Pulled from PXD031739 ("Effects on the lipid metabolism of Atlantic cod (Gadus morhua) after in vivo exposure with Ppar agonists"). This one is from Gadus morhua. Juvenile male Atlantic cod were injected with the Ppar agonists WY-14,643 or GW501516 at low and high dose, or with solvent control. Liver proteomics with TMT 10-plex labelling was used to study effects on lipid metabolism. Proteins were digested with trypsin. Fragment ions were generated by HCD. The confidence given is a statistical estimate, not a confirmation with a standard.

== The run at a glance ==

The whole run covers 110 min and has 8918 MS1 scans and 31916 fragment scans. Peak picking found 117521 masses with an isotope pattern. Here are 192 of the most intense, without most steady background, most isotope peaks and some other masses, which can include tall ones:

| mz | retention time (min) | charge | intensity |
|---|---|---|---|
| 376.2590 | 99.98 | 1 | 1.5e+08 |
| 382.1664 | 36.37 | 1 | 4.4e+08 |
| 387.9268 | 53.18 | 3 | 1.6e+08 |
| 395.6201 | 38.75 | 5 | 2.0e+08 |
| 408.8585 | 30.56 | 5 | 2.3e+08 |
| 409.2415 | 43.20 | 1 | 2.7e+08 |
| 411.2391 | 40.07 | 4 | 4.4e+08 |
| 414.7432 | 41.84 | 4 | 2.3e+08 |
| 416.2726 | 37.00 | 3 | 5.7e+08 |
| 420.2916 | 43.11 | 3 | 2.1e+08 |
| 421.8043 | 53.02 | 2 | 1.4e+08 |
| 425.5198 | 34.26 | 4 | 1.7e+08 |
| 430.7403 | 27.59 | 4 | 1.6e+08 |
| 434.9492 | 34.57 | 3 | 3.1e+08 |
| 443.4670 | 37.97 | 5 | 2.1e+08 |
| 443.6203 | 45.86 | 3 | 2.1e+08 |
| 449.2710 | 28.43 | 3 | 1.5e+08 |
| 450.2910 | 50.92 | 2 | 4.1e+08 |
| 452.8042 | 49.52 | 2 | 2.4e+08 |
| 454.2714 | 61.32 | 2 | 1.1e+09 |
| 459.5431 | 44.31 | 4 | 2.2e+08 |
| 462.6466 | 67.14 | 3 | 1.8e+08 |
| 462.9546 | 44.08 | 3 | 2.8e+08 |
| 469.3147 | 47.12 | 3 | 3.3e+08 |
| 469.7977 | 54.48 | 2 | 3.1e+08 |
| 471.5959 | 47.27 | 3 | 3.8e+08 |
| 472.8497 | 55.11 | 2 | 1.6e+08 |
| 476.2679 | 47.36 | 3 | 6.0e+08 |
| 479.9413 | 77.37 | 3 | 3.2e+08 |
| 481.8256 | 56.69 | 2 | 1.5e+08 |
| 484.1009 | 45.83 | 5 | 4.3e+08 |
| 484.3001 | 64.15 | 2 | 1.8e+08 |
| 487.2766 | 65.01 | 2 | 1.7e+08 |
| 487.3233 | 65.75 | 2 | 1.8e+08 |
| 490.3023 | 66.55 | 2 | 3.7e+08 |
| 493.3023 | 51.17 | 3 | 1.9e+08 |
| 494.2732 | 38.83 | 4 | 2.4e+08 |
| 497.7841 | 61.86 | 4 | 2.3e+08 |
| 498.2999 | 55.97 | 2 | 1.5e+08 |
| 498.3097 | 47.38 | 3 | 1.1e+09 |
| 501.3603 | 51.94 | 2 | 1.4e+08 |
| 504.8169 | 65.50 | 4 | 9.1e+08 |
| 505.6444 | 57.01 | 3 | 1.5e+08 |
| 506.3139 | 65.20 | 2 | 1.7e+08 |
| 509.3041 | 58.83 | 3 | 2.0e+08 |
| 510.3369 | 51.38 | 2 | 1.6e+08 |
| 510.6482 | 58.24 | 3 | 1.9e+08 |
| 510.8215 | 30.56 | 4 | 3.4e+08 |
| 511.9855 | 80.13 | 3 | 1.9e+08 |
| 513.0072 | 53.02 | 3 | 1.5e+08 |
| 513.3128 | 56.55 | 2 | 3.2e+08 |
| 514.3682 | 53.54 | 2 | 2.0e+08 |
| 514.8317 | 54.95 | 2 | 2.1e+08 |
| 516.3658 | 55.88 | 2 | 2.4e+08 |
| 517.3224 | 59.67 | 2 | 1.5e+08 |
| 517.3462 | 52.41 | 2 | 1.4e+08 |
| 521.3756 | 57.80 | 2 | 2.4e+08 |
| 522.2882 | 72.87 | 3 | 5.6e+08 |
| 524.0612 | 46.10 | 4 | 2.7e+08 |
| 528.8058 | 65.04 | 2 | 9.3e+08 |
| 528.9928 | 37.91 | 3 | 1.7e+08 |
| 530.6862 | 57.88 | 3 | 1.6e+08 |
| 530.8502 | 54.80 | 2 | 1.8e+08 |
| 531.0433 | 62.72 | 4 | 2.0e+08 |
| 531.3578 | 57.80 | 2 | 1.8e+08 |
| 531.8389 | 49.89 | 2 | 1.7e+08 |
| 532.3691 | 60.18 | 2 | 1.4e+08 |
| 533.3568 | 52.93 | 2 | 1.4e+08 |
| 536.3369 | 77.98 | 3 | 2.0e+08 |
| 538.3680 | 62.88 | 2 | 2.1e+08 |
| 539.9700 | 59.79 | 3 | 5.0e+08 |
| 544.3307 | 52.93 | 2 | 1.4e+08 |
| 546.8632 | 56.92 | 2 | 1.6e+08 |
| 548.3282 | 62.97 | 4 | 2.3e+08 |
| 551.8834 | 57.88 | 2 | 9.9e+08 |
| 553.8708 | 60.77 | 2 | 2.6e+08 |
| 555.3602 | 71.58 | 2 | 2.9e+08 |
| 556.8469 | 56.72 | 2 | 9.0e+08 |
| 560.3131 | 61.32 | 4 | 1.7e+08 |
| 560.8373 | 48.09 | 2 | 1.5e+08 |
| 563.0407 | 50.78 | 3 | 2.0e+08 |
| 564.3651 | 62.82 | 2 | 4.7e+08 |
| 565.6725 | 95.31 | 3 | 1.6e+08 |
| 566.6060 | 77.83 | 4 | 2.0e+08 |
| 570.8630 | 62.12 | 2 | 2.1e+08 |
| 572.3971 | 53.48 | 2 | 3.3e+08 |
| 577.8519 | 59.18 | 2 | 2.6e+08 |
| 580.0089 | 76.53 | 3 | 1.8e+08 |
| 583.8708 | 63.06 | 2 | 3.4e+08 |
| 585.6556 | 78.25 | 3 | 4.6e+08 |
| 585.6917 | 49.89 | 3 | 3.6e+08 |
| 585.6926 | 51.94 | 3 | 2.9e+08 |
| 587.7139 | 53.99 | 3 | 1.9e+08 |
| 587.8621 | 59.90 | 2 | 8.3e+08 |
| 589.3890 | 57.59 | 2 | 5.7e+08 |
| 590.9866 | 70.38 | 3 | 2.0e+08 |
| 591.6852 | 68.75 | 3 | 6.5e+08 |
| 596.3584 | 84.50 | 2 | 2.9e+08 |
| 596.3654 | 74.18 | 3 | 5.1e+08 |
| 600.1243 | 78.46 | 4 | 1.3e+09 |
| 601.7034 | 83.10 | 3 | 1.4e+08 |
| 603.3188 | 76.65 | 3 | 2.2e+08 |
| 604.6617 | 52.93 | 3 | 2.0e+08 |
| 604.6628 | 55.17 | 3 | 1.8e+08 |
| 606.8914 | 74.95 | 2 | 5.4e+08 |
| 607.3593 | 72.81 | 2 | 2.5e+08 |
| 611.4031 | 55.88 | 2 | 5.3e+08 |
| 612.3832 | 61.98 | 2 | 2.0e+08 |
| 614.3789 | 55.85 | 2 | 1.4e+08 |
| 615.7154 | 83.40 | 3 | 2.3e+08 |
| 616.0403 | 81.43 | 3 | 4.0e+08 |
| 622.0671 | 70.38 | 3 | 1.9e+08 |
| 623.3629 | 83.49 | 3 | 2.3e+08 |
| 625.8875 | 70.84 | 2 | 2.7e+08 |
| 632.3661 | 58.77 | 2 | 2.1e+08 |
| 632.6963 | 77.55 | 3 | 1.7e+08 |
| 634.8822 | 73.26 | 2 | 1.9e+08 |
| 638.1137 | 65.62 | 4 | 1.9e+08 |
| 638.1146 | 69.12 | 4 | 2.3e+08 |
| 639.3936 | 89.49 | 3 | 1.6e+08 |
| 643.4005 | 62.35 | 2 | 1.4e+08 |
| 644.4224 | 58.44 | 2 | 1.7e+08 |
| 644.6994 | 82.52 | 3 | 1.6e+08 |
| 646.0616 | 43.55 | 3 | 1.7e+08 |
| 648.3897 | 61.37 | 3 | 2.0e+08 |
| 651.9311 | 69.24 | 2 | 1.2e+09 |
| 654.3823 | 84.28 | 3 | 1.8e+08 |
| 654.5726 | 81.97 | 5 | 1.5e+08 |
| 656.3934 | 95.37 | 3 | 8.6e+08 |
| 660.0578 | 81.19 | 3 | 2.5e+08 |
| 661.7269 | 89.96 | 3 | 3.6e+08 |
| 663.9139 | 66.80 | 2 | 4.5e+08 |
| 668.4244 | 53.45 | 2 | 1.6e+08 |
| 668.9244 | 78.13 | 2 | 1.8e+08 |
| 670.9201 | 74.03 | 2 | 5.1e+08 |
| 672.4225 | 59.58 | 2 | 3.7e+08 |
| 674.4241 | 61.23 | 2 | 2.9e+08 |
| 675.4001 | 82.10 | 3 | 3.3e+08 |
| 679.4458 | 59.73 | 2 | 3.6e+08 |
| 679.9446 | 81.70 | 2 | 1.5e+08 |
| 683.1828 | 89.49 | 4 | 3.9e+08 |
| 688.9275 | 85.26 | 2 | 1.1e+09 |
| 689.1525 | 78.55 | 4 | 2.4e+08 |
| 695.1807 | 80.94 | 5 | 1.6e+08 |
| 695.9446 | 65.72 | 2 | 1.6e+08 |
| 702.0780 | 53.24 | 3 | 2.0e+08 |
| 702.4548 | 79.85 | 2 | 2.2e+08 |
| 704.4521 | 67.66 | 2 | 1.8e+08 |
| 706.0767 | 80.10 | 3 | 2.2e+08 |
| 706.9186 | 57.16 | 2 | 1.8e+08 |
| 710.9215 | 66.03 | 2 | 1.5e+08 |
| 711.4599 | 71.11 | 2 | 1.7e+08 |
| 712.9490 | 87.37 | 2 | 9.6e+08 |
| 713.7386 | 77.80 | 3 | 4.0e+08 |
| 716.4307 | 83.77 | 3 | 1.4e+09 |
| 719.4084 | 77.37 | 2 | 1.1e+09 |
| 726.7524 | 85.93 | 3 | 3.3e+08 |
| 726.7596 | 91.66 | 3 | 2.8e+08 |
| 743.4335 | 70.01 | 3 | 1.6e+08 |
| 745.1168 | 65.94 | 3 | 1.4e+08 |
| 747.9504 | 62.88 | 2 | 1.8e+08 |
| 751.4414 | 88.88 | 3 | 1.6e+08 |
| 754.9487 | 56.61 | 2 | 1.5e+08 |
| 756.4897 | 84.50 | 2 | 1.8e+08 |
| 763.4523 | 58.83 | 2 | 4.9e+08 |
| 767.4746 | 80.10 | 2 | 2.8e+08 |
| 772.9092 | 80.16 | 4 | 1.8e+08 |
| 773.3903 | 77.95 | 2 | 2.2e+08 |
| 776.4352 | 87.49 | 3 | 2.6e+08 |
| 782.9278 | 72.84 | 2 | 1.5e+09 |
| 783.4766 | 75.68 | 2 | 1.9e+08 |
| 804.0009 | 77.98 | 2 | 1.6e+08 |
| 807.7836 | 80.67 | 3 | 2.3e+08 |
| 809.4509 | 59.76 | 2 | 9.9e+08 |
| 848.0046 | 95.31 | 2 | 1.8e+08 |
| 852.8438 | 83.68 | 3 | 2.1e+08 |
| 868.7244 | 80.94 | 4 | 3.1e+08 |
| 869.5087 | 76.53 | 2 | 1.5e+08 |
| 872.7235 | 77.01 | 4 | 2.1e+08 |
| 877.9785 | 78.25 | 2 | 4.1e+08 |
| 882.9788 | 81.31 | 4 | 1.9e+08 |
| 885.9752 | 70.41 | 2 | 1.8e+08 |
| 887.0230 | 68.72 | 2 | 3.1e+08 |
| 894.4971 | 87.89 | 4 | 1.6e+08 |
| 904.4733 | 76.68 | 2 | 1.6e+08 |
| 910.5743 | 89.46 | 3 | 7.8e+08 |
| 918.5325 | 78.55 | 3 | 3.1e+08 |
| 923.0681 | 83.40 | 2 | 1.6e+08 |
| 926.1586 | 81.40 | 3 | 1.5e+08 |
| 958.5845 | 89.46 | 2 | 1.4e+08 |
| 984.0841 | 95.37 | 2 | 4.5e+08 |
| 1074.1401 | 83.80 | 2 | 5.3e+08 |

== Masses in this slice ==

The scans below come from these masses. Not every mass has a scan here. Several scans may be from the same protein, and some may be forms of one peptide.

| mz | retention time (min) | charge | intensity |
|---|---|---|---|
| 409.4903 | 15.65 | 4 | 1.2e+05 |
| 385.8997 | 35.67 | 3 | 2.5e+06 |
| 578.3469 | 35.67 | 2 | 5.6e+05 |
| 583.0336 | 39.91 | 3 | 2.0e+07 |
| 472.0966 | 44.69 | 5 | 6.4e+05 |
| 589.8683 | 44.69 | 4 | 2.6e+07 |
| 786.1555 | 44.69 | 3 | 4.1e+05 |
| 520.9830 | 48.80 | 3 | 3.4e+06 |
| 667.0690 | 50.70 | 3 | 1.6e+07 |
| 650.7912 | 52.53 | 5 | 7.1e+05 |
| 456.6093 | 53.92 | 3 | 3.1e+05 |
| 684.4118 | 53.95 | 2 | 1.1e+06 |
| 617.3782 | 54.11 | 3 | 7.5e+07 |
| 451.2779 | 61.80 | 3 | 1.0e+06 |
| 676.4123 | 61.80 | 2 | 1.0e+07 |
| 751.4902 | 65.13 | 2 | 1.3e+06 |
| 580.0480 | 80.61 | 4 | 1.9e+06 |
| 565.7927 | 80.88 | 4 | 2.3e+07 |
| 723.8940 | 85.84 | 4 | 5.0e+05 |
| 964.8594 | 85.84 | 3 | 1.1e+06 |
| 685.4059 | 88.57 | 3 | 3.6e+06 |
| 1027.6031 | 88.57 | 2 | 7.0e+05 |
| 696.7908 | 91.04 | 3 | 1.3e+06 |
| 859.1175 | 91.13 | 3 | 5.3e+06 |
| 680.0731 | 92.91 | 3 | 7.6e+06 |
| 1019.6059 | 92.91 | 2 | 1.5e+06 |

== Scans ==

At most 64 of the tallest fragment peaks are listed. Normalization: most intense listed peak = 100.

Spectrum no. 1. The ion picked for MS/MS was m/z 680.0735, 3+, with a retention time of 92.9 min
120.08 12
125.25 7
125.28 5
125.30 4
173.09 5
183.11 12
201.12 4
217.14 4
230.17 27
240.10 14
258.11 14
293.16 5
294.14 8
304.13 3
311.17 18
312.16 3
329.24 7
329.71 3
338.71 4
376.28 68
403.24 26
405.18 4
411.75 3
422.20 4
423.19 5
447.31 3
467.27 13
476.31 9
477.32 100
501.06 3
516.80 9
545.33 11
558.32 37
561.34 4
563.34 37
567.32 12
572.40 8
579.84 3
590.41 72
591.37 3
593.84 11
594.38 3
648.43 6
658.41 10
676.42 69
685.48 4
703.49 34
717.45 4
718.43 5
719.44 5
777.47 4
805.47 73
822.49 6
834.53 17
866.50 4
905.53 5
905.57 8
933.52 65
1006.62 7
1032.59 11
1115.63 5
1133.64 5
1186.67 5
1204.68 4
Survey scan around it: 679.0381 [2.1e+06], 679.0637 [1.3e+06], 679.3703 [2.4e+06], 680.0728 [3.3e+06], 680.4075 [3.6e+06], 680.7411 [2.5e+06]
Marked peaks:
Imm-F	120.08
TA internal	173.09
SI-H2O internal	183.11
SI internal	201.12
cleaved tag	230.17
EQ-H2O internal	240.10
EQ internal	258.11
TAM internal	304.13
b(1)+	329.24
y(1)+	376.28
b(2)+	476.31
y(2)+	477.32
b(3)-H2O+	545.33
b(3)+	563.34
y(3)-H2O+	572.40
y(3)+	590.41
a(4)+	648.43
b(4)-H2O+	658.41
b(4)+	676.42
y(4)-H2O+	685.48
y(4)+	703.49
a(5)+	777.47
b(5)+	805.47
y(5)+	834.53
a(6)+	905.53
y(6)+	905.57
b(6)+	933.52
y(7)+	1006.62
b(7)+	1032.59
b(8)-H2O+	1115.63
b(8)+	1133.64
b(9)-H2O+	1186.67
b(9)+	1204.68
Peptide: (tmt)-VFSIEQVTAMLLTK(tmt)
Estimated confidence: 99%
Competing matches: n/a
Protein: Heat shock protein 4b (uqcrq, A0A8C5A9V7)

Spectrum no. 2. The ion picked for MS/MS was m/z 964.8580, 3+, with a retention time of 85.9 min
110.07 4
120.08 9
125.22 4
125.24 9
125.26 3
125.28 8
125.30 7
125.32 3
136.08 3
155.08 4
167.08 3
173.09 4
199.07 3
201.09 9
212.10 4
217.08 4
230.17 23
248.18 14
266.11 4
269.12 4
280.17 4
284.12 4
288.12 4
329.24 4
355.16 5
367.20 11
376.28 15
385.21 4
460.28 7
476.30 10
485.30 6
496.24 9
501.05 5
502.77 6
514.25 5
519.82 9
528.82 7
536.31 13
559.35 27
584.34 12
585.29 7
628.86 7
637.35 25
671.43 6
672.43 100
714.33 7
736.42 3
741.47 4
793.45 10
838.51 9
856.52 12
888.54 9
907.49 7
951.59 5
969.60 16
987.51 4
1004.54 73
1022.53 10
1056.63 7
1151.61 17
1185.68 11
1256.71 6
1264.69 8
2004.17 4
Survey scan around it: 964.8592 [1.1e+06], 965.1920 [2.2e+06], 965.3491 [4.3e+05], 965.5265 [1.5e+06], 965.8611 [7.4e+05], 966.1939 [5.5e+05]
Marked peaks:
Imm-F	120.08
AT-H2O internal	155.08
AT internal	173.09
SE-H2O internal	199.07
EA internal	201.09
PN internal	212.10
SE internal	217.08
cleaved tag	230.17
PNG internal	269.12
SEA internal	288.12
b(1)+	329.24
y(1)+	376.28
PSLS internal	385.21
b(2)+	460.28
y(7)++	502.77
PSLSE internal	514.25
y(2)+	536.31
b(3)+	559.35
PSLSEA internal	585.29
y(3)+	637.35
b(4)+	672.43
y(4)+	736.42
y(5)+	793.45
b(6)-H2O+	838.51
b(6)+	856.52
y(6)+	907.49
b(7)-H2O+	951.59
b(7)+	969.60
y(7)-NH3+	987.51
y(7)+	1004.54
b(8)+	1056.63
y(8)+	1151.61
b(9)+	1185.68
b(10)+	1256.71
y(9)+	1264.69
Peptide: (tmt)-VMVIPSLSEAEATALFPNGVTC(cam)K(tmt)
Estimated confidence: 99%
Competing matches: n/a
Protein: Peroxiredoxin-6 (A0A067XL90)

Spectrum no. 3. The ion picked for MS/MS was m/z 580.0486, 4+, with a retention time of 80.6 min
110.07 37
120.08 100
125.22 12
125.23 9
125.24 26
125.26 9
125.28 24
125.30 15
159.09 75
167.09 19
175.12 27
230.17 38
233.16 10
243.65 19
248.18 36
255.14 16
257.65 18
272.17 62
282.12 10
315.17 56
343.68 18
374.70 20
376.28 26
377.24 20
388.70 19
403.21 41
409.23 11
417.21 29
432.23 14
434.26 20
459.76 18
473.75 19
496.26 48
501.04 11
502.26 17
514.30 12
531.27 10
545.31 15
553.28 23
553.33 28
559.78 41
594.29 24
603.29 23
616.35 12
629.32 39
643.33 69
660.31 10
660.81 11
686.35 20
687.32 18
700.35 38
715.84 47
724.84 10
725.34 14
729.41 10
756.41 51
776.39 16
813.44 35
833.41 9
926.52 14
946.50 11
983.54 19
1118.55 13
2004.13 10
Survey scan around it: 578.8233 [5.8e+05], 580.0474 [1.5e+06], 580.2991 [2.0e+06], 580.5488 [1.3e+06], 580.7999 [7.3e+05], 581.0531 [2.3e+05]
Marked peaks:
Imm-H	110.07
Imm-F	120.08
Imm-W	159.09
y(1)+	175.12
cleaved tag	230.17
y(2)-NH3+	255.14
b(2)++	257.65
y(2)+	272.17
b(3)++	315.17
b(1)+	377.24
b(4)++	388.70
y(3)+	409.23
b(6)++	473.75
y(4)+	496.26
b(2)+	514.30
b(7)++	559.78
b(8)-H2O++	594.29
b(8)++	603.29
b(3)+	629.32
y(5)+	643.33
y(11)++	686.35
b(9)-H2O++	687.32
b(10)-H2O++	715.84
b(10)++	724.84
b(10)++ isotope	725.34
y(6)+	756.41
b(4)+	776.39
y(8)+	926.52
b(6)+	946.50
b(7)+	1118.55
Peptide: (tmt)-FHDFLGD(cam)SWGILFSHPR
Estimated confidence: 35%
Competing matches: (tmt)-FHD(cam)FLGDSWGILFSHPR (prob. 5%)
Same sequence; the site is what is uncertain.
Protein: Peroxiredoxin-6 (A0A067XL90), if the peptide is right

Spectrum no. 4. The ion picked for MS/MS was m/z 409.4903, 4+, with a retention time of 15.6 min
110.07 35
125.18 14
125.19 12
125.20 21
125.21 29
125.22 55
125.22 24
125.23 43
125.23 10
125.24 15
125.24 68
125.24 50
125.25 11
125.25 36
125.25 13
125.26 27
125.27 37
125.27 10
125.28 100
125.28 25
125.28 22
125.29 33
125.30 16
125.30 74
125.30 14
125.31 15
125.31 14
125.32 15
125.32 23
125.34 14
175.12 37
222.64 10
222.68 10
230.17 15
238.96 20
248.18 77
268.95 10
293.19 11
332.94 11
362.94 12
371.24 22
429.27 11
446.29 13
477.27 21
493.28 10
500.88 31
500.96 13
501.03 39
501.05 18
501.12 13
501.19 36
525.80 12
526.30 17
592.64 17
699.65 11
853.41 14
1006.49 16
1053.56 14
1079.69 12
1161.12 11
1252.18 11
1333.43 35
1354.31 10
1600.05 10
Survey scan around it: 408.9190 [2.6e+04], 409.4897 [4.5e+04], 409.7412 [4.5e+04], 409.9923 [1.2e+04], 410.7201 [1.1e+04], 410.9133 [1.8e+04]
Marked peaks: -
Peptide: no peptide assigned

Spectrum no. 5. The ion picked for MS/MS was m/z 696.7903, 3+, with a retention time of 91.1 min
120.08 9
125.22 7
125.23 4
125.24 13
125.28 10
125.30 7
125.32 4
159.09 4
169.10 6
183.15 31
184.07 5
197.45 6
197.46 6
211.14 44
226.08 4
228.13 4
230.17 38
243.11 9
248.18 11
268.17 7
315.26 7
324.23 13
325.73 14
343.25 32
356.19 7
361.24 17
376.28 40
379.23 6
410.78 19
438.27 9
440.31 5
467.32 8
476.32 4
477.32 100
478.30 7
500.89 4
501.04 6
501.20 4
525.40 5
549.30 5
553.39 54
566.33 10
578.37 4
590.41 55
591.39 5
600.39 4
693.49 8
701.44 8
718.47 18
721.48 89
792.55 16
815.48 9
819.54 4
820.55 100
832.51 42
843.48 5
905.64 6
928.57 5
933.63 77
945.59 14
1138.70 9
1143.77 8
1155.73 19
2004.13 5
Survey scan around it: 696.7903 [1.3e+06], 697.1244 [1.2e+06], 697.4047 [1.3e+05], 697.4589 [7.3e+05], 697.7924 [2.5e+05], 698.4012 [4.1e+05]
Marked peaks:
PA internal	169.10
PL-CO internal	183.15
PL internal	211.14
LN internal	228.13
cleaved tag	230.17
NQ internal	243.11
PAV internal	268.17
a(1)+	315.26
LPL internal	324.23
b(1)+	343.25
LNQ internal	356.19
y(1)+	376.28
PLPA internal	379.23
PLLN internal	438.27
b(2)+	440.31
y(2)+	477.32
PLPAV internal	478.30
a(3)+	525.40
b(3)+	553.39
PLLNQ internal	566.33
y(8)++	578.37
y(3)+	590.41
PLPAVL internal	591.39
a(5)+	693.49
y(4)-NH3+	701.44
y(4)+	718.47
b(5)+	721.48
a(6)+	792.55
y(5)-NH3+	815.48
b(6)+	820.55
y(5)+	832.51
a(7)+	905.64
y(6)-NH3+	928.57
b(7)+	933.63
y(6)+	945.59
y(8)-NH3+	1138.70
b(9)+	1143.77
y(8)+	1155.73
Peptide: (tmt)-LPLPAVLPLLNQITK(tmt)
Estimated confidence: 99%
Competing matches: n/a
Protein: WD repeat domain 43 (WDR43, A0A8C4YVR3)

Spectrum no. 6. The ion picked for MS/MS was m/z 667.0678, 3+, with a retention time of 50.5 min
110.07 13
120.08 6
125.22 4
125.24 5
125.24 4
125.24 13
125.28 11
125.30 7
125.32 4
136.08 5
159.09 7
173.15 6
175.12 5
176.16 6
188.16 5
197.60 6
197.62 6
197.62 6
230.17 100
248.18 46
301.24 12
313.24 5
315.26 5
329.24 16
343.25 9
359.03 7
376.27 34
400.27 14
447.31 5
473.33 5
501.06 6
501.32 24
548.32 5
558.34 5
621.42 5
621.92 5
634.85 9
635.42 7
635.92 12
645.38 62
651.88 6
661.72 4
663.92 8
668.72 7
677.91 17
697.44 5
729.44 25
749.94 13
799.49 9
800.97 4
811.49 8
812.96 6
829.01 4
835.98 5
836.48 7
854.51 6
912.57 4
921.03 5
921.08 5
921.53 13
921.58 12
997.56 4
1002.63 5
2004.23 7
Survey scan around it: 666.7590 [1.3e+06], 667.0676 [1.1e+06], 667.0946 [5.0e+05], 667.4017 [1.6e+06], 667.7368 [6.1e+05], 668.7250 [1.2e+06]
Marked peaks:
Imm-W	159.09
cleaved tag	230.17
a(1)+	301.24
b(1)+	329.24
y(1)+	376.27
b(2)+	400.27
a(3)+	473.33
b(3)+	501.32
y(3)+	548.32
y(4)+	645.38
y(7)++	651.88
b(8)++	677.91
b(5)+	697.44
y(9)++	749.94
b(6)+	811.49
y(11)++	835.98
y(11)++ isotope	836.48
PVNWK(tmt) internal	854.51
b(7)+	997.56
y(5)+	1002.63
Peptide: (tmt)-VATPVNWK(tmt)PGDK(tmt)
Estimated confidence: 99%
Competing matches: n/a
Protein: Peroxiredoxin-6 (A0A067XL90)
Probable co-eluting peptide: (tmt)-LQSLQLK(tmt)PGQAK(tmt), 3+, precursor 666.76. Ions: y(2)+ 447.31, b(3)+ 558.34, y(5)+ 729.44, b(5)+ 799.49, b(6)+ 912.57

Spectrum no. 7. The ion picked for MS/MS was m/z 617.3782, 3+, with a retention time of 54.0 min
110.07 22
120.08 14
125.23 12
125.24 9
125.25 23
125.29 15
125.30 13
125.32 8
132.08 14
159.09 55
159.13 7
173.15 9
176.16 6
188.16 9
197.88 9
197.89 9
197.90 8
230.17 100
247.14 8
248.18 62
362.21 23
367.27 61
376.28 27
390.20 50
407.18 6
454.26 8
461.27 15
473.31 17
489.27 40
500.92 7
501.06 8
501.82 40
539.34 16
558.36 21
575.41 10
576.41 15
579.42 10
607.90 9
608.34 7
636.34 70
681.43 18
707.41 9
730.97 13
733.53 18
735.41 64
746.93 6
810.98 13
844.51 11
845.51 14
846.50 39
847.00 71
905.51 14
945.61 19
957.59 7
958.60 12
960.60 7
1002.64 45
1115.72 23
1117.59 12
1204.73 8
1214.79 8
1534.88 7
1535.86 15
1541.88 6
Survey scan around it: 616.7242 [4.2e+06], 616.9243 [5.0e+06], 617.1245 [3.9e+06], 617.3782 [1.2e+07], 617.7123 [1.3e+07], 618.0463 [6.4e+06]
Marked peaks:
Imm-F	120.08
cleaved tag	230.17
VF internal	247.14
a(1)+	362.21
y(2)++	367.27
y(1)+	376.28
b(1)+	390.20
a(2)+	461.27
y(4)++	473.31
b(2)+	489.27
y(5)++	501.82
y(6)++	558.36
y(7)++	607.90
a(3)+	608.34
b(3)+	636.34
y(8)++	681.43
a(4)+	707.41
y(9)++	730.97
y(2)+	733.53
b(4)+	735.41
b(6)+	905.51
y(4)+	945.61
y(5)+	1002.64
y(6)+	1115.72
b(8)+	1117.59
y(7)+	1214.79
Peptide: (tmt)-C(cam)VFVIGPDK(tmt)K(tmt)
Estimated confidence: 99%
Competing matches: n/a
Protein: Peroxiredoxin-6 (A0A067XL90)

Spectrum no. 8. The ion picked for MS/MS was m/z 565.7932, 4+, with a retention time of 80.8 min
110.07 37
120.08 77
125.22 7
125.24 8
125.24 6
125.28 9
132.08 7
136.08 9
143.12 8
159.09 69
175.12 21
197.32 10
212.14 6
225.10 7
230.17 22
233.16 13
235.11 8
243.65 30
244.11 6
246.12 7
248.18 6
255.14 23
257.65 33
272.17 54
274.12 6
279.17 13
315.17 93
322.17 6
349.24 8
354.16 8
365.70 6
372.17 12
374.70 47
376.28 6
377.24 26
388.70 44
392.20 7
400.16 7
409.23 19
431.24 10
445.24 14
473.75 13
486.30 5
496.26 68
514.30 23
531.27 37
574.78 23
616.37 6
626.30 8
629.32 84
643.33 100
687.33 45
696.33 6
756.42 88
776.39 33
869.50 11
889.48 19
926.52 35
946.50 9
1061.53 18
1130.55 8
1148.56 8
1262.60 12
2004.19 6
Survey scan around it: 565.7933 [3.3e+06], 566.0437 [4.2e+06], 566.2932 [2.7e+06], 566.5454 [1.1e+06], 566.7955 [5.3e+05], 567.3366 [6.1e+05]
Marked peaks:
Imm-H	110.07
Imm-F	120.08
Imm-W	159.09
y(1)+	175.12
SH internal	225.10
cleaved tag	230.17
FS internal	235.11
WG internal	244.11
SW-CO internal	246.12
y(2)-NH3+	255.14
b(2)++	257.65
y(2)+	272.17
SW internal	274.12
b(3)++	315.17
y(5)++	322.17
a(1)+	349.24
FSH-H2O internal	354.16
FSH internal	372.17
b(1)+	377.24
b(4)++	388.70
y(3)-NH3+	392.20
HDF internal	400.16
y(3)+	409.23
b(5)++	445.24
b(6)++	473.75
a(2)+	486.30
y(4)+	496.26
b(2)+	514.30
b(7)++	531.27
b(8)++	574.78
y(5)-NH3+	626.30
b(3)+	629.32
y(5)+	643.33
b(10)-H2O++	687.33
b(10)++	696.33
y(6)+	756.42
b(4)+	776.39
y(7)+	869.50
b(5)+	889.48
y(8)+	926.52
b(6)+	946.50
b(7)+	1061.53
b(8)-H2O+	1130.55
b(8)+	1148.56
Peptide: (tmt)-FHDFLGDSWGILFSHPR
Estimated confidence: 99%
Competing matches: n/a
Protein: Peroxiredoxin-6 (A0A067XL90)

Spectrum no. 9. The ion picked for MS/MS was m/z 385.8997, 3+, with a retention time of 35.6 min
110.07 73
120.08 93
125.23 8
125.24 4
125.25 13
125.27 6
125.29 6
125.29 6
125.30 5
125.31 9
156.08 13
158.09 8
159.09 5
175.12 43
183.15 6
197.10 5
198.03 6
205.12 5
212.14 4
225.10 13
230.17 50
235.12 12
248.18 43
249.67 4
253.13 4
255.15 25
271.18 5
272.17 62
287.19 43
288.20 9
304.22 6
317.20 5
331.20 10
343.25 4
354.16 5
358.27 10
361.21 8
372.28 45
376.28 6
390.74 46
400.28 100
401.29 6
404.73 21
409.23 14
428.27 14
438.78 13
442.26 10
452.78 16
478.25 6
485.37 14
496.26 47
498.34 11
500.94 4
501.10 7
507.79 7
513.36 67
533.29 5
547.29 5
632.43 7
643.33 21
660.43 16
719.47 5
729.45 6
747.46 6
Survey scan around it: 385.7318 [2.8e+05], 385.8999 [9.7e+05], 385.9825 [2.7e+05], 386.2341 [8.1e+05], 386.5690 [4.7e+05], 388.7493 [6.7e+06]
Against scan 8, the neutral mass is about 1104.47 Da lighter. Recurring here: scan 8's y(1)+, y(2)+, y(3)+, y(4)+ and y(5)+.
Marked peaks:
Imm-H	110.07
Imm-F	120.08
y(1)-NH3+	158.09
y(1)+	175.12
SH-CO internal	197.10
y(3)++	205.12
SH internal	225.10
cleaved tag	230.17
HP internal	235.12
y(2)-NH3+	255.15
y(2)+	272.17
b(1)+	287.19
a(2)+	372.28
b(2)+	400.28
y(3)+	409.23
y(4)-H2O+	478.25
a(3)+	485.37
y(4)+	496.26
b(3)+	513.36
a(4)+	632.43
y(5)+	643.33
b(4)+	660.43
a(5)+	719.47
b(5)-H2O+	729.45
b(5)+	747.46
Peptide: (tmt)-GILFSHPR
Estimated confidence: 99%
Competing matches: n/a
Protein: Peroxiredoxin-6 (A0A067XL90)

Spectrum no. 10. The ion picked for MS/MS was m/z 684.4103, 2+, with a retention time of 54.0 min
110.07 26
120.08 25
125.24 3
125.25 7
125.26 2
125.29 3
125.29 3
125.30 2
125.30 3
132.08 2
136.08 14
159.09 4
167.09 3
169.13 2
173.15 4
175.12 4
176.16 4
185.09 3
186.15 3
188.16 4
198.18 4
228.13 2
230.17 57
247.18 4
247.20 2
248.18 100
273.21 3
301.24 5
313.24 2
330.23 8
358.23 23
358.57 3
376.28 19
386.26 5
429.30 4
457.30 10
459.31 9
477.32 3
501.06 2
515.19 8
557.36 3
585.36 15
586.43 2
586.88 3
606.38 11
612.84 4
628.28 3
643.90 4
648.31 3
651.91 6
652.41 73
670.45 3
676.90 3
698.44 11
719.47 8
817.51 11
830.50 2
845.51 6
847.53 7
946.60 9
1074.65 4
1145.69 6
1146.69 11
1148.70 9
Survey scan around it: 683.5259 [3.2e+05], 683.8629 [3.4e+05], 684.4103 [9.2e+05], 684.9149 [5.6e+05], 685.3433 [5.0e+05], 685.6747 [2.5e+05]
Marked peaks:
Imm-F	120.08
cleaved tag	230.17
a(1)+	330.23
b(1)+	358.23
y(1)+	376.28
a(2)+	429.30
b(2)+	457.30
y(2)-CH4SO+	459.31
a(3)+	557.36
b(3)+	585.36
y(3)-CH4SO+	606.38
p-CH4SO++	652.41
a(4)+	670.45
b(4)+	698.44
y(4)-CH4SO+	719.47
a(5)+	817.51
b(5)+	845.51
y(5)-CH4SO+	847.53
y(6)-CH4SO+	946.60
Peptide: (tmt)-QVQLFM(ox)K(tmt)
Estimated confidence: 99%
Competing matches: n/a
Protein: Heat shock protein 4b (uqcrq, A0A8C5A9V7)

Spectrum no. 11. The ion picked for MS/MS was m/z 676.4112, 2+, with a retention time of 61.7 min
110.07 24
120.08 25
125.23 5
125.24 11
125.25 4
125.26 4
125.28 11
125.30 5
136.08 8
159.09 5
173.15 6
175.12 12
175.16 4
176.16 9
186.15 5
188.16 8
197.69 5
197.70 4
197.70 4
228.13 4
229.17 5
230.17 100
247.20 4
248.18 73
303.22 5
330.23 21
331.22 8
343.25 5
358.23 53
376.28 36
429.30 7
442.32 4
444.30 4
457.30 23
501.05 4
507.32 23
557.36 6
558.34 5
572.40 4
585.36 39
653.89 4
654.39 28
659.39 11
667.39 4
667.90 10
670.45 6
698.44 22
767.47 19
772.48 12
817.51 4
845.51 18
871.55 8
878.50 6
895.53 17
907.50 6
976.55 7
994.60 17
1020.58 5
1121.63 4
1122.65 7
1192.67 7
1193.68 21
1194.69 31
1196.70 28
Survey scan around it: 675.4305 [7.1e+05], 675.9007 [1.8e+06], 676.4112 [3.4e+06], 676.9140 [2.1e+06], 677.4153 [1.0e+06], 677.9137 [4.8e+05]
Against scan 10, this peptide measures about 16.00 Da lighter. The peaks in common include scan 10's b(1)+, b(2)+, b(3)+, b(4)+, b(5)+ and y(1)+.
Marked peaks:
Imm-F	120.08
VQ internal	228.13
cleaved tag	230.17
a(1)+	330.23
b(1)+	358.23
y(1)+	376.28
a(2)+	429.30
b(2)+	457.30
y(2)+	507.32
a(3)+	557.36
b(3)+	585.36
y(3)+	654.39
p-NH3++	667.90
a(4)+	670.45
b(4)+	698.44
y(4)+	767.47
a(5)+	817.51
b(5)+	845.51
y(5)-NH3+	878.50
y(5)+	895.53
b(6)+	976.55
y(6)+	994.60
Peptide: (tmt)-QVQLFMK(tmt)
Estimated confidence: 99%
Competing matches: n/a
Protein: Heat shock protein 4b (uqcrq, A0A8C5A9V7)

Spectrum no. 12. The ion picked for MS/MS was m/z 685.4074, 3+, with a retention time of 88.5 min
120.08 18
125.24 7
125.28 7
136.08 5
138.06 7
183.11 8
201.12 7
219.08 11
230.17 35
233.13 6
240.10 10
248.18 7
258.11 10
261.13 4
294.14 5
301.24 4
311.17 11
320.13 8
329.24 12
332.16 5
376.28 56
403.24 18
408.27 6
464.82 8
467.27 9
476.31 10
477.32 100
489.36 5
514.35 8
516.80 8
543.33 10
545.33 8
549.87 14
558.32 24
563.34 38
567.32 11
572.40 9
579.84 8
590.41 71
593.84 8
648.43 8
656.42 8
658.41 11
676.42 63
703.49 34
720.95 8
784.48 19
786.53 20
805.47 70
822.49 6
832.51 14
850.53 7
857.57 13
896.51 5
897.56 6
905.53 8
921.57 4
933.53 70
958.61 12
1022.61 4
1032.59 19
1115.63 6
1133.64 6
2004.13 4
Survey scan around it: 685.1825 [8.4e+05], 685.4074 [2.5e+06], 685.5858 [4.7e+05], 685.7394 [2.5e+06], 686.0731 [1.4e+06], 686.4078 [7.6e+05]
Against scan 1, this peptide measures about 16.00 Da heavier. Shared peaks include that scan's b(5)+, b(6)+, b(7)+, b(8)+, y(1)+, y(2)+, y(3)+ and y(4)+. Moved by the same mass: scan 1's y(5)+ to 850.53, y(6)+ to 921.57, y(7)+ to 1022.61.
Marked peaks:
Imm-F	120.08
SI-H2O internal	183.11
SI internal	201.12
AM(ox) internal	219.08
cleaved tag	230.17
M(ox)L-CO internal	233.13
EQ-H2O internal	240.10
EQ internal	258.11
M(ox)L internal	261.13
a(1)+	301.24
TAM(ox) internal	320.13
b(1)+	329.24
AM(ox)L internal	332.16
y(1)+	376.28
b(2)+	476.31
y(2)+	477.32
b(3)-H2O+	545.33
b(3)+	563.34
y(3)-H2O+	572.40
y(3)+	590.41
a(4)+	648.43
b(4)-H2O+	658.41
b(4)+	676.42
y(4)+	703.49
y(5)-CH4SO+	786.53
b(5)+	805.47
y(5)-H2O+	832.51
y(5)+	850.53
y(6)-CH4SO+	857.57
a(6)+	905.53
y(6)+	921.57
b(6)+	933.53
y(7)-CH4SO+	958.61
y(7)+	1022.61
b(7)+	1032.59
b(8)-H2O+	1115.63
b(8)+	1133.64
Peptide: (tmt)-VFSIEQVTAM(ox)LLTK(tmt)
Estimated confidence: 99%
Competing matches: n/a
Protein: Heat shock protein 4b (uqcrq, A0A8C5A9V7)

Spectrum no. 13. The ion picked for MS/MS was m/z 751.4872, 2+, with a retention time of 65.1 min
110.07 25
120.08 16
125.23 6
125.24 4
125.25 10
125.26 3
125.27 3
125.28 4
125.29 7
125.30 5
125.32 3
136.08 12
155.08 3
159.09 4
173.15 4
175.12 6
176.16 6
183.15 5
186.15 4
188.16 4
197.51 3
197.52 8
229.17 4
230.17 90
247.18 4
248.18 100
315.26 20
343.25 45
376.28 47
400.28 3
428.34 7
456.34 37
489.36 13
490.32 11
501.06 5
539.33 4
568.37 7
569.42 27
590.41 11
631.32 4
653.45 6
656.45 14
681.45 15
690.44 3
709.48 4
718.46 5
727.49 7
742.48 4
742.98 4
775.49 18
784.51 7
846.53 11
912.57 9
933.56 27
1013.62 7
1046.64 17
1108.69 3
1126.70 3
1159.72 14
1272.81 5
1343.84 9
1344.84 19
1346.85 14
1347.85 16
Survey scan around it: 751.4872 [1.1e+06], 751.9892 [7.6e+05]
Marked peaks:
cleaved tag	230.17
a(1)+	315.26
b(1)+	343.25
y(1)+	376.28
a(2)+	428.34
b(2)+	456.34
y(2)+	489.36
b(3)+	569.42
y(3)+	590.41
b(4)+	656.45
b(5)-H2O+	709.48
y(4)+	718.46
b(5)+	727.49
p-H2O++	742.48
p-NH3++	742.98
y(5)+	775.49
b(6)+	784.51
y(6)+	846.53
b(7)+	912.57
y(7)+	933.56
b(8)+	1013.62
y(8)+	1046.64
b(9)-H2O+	1108.69
b(9)+	1126.70
y(9)+	1159.72
Peptide: (tmt)-LLLSAGQTIK(tmt)
Estimated confidence: 99%
Competing matches: n/a
Protein: WD repeat domain 43 (WDR43, A0A8C4YVR3)

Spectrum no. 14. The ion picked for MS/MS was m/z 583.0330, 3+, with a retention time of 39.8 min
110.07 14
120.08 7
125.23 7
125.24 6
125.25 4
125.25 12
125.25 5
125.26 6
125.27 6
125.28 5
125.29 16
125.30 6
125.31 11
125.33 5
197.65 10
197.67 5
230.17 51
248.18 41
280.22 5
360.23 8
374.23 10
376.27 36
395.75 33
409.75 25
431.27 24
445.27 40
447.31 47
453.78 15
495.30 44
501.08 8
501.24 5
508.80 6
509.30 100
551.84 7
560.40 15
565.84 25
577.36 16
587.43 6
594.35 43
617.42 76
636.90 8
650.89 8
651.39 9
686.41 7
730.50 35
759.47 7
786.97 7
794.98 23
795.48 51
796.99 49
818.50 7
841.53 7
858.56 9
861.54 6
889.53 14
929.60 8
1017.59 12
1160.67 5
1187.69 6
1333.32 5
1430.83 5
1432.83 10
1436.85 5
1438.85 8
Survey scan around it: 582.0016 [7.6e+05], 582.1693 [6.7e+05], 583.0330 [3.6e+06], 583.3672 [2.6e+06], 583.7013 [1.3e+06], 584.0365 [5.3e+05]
Marked peaks:
cleaved tag	230.17
b(2)++	374.23
y(1)+	376.27
b(3)++	409.75
b(4)++	445.27
y(2)+	447.31
b(5)++	509.30
y(3)+	560.40
b(6)++	565.84
p-NH3+++	577.36
b(1)+	587.43
b(7)++	594.35
y(4)+	617.42
b(8)++	650.89
b(8)++ isotope	651.39
b(9)++	686.41
y(5)+	730.50
b(3)+	818.50
y(6)-NH3+	841.53
y(6)+	858.56
a(4)+	861.54
b(4)+	889.53
y(7)+	929.60
b(5)+	1017.59
y(9)+	1160.67
b(7)+	1187.69
Peptide: (tmt)-K(tmt)C(cam)AAQLGLAK(tmt)
Estimated confidence: 99%
Competing matches: n/a
Protein: HIT domain-containing protein (hint1, A0A8C4Z480)

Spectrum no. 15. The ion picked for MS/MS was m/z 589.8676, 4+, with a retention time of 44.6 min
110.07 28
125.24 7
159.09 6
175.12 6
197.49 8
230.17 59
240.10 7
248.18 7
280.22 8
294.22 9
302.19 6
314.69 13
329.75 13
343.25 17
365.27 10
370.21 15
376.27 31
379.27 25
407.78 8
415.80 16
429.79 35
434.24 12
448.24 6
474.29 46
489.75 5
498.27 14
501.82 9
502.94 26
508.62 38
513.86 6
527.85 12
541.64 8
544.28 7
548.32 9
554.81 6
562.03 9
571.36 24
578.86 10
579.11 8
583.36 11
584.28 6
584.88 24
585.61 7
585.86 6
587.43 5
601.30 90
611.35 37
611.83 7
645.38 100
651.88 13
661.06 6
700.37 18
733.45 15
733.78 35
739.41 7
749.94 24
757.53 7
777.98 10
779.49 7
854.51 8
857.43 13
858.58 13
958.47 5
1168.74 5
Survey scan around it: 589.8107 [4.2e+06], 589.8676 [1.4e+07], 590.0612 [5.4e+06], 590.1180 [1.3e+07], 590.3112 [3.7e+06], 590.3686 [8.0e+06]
Against scan 6, this peptide measures about 357.26 Da heavier. Shared peaks include that scan's y(1)+, y(3)+, y(4)+, y(7)++ and y(9)++. Moved by the same mass: scan 6's b(2)+ to 757.53 (b(3)+ here), b(3)+ to 858.58 (b(4)+ here), b(6)+ to 1168.74 (b(7)+ here).
Marked peaks:
Imm-W	159.09
cleaved tag	230.17
b(1)++	294.22
y(1)+	376.27
b(3)++	379.27
b(4)++	429.79
y(5)++	501.82
b(6)++	527.85
y(3)+	548.32
b(9)+++	571.36
b(7)++	584.88
p-NH3++++	585.61
y(6)-H2O++	585.86
b(1)+	587.43
y(4)+	645.38
y(7)++	651.88
b(12)+++	661.06
y(9)++	749.94
b(3)+	757.53
PVNWK(tmt) internal	854.51
b(4)+	858.58
b(7)+	1168.74
Peptide: (tmt)-K(tmt)VATPVNWK(tmt)PGDK(tmt)
Estimated confidence: 99%
Competing matches: n/a
Protein: Peroxiredoxin-6 (A0A067XL90)

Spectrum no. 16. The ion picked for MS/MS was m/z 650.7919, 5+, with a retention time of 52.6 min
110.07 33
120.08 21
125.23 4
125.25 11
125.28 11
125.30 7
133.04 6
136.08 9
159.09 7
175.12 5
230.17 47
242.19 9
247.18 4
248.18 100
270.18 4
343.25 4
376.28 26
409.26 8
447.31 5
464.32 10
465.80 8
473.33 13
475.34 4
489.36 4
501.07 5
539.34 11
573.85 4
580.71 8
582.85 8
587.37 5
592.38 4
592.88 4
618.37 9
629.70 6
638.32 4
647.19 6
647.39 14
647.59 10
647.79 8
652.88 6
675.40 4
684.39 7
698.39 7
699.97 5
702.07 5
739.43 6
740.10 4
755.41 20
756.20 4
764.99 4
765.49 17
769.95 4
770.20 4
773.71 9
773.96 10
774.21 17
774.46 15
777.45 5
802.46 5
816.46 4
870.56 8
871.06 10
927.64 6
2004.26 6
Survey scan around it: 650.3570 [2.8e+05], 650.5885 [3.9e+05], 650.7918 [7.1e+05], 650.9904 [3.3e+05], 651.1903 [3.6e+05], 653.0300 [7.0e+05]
Marked peaks:
Imm-F	120.08
Imm-C(cam)	133.04
cleaved tag	230.17
y(1)+	376.28
b(3)++	409.26
y(4)++	464.32
b(4)++	465.80
y(2)+	473.33
b(5)++	539.34
b(6)-H2O++	573.85
y(9)+++	580.71
b(6)++	582.85
b(7)++	618.37
p-NH3^5	647.19
p-NH3^5 isotope	647.39
p-NH3^5 2nd isotope	647.59
p-NH3^5 3rd isotope	647.79
b(8)++	698.39
y(6)++	699.97
b(9)++	755.41
y(7)++	765.49
y(9)++	870.56
y(9)++ isotope	871.06
y(4)+	927.64
Peptide: (tmt)-TK(tmt)ELFSAC(cam)NPIMNK(tmt)PK(tmt)PK(tmt) as its M+1 isotope
Estimated confidence: 99%
Competing matches: n/a
Protein: Heat shock protein 4b (uqcrq, A0A8C5A9V7)

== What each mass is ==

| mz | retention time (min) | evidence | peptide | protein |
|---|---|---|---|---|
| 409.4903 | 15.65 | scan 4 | unassigned | - |
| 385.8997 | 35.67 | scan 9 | (tmt)-GILFSHPR | Peroxiredoxin-6 (A0A067XL90) |
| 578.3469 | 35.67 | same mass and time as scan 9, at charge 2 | (tmt)-GILFSHPR | Peroxiredoxin-6 (A0A067XL90) |
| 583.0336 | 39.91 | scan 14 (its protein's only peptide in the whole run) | (tmt)-K(tmt)C(cam)AAQLGLAK(tmt) | hint1 (rests on one peptide) |
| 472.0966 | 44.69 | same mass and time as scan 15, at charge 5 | (tmt)-K(tmt)VATPVNWK(tmt)PGDK(tmt) | Peroxiredoxin-6 (A0A067XL90) |
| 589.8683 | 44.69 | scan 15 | (tmt)-K(tmt)VATPVNWK(tmt)PGDK(tmt) | Peroxiredoxin-6 (A0A067XL90) |
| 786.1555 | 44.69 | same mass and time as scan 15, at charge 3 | (tmt)-K(tmt)VATPVNWK(tmt)PGDK(tmt) | Peroxiredoxin-6 (A0A067XL90) |
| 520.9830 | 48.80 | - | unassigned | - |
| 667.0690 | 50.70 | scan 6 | (tmt)-VATPVNWK(tmt)PGDK(tmt) | Peroxiredoxin-6 (A0A067XL90) |
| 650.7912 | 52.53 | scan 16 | (tmt)-TK(tmt)ELFSAC(cam)NPIMNK(tmt)PK(tmt)PK(tmt) as its M+1 isotope | uqcrq |
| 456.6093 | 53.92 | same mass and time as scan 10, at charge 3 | (tmt)-QVQLFM(ox)K(tmt) | uqcrq |
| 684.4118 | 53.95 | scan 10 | (tmt)-QVQLFM(ox)K(tmt) | uqcrq |
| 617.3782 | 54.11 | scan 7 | (tmt)-C(cam)VFVIGPDK(tmt)K(tmt) | Peroxiredoxin-6 (A0A067XL90) |
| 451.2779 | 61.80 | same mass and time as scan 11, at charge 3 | (tmt)-QVQLFMK(tmt) | uqcrq |
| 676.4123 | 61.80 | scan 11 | (tmt)-QVQLFMK(tmt) | uqcrq |
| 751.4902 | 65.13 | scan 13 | (tmt)-LLLSAGQTIK(tmt) | WDR43 |
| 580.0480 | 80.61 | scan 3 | (tmt)-FHDFLGD(cam)SWGILFSHPR (only a guess) | Peroxiredoxin-6 (A0A067XL90), if the peptide is right |
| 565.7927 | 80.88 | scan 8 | (tmt)-FHDFLGDSWGILFSHPR | Peroxiredoxin-6 (A0A067XL90) |
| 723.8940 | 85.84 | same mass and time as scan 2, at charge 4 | (tmt)-VMVIPSLSEAEATALFPNGVTC(cam)K(tmt) | Peroxiredoxin-6 (A0A067XL90) |
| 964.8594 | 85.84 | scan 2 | (tmt)-VMVIPSLSEAEATALFPNGVTC(cam)K(tmt) | Peroxiredoxin-6 (A0A067XL90) |
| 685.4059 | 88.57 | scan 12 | (tmt)-VFSIEQVTAM(ox)LLTK(tmt) | uqcrq |
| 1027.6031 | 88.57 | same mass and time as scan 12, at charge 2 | (tmt)-VFSIEQVTAM(ox)LLTK(tmt) | uqcrq |
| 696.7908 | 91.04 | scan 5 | (tmt)-LPLPAVLPLLNQITK(tmt) | WDR43 |
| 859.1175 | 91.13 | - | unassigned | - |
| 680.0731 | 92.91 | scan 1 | (tmt)-VFSIEQVTAMLLTK(tmt) | uqcrq |
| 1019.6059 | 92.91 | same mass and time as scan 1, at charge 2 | (tmt)-VFSIEQVTAMLLTK(tmt) | uqcrq |

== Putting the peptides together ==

- Scans 1, 10, 11, 12 and 16: 3 peptides of Heat shock protein 4b (uqcrq, A0A8C5A9V7). These scans cover residues 158-171, 755-761 and 822-839 of its 888 residues.
- Scans 2, 6, 7, 8, 9 and 15: 6 peptides of Peroxiredoxin-6 (A0A067XL90). These scans cover residues 24-40, 131-140 and 172-207 of its 221 residues. Scan 3 may belong here too.
- Scans 5 and 13: 2 peptides of WD repeat domain 43 (WDR43, A0A8C4YVR3). These scans cover residues 162-171 and 464-478 of its 604 residues.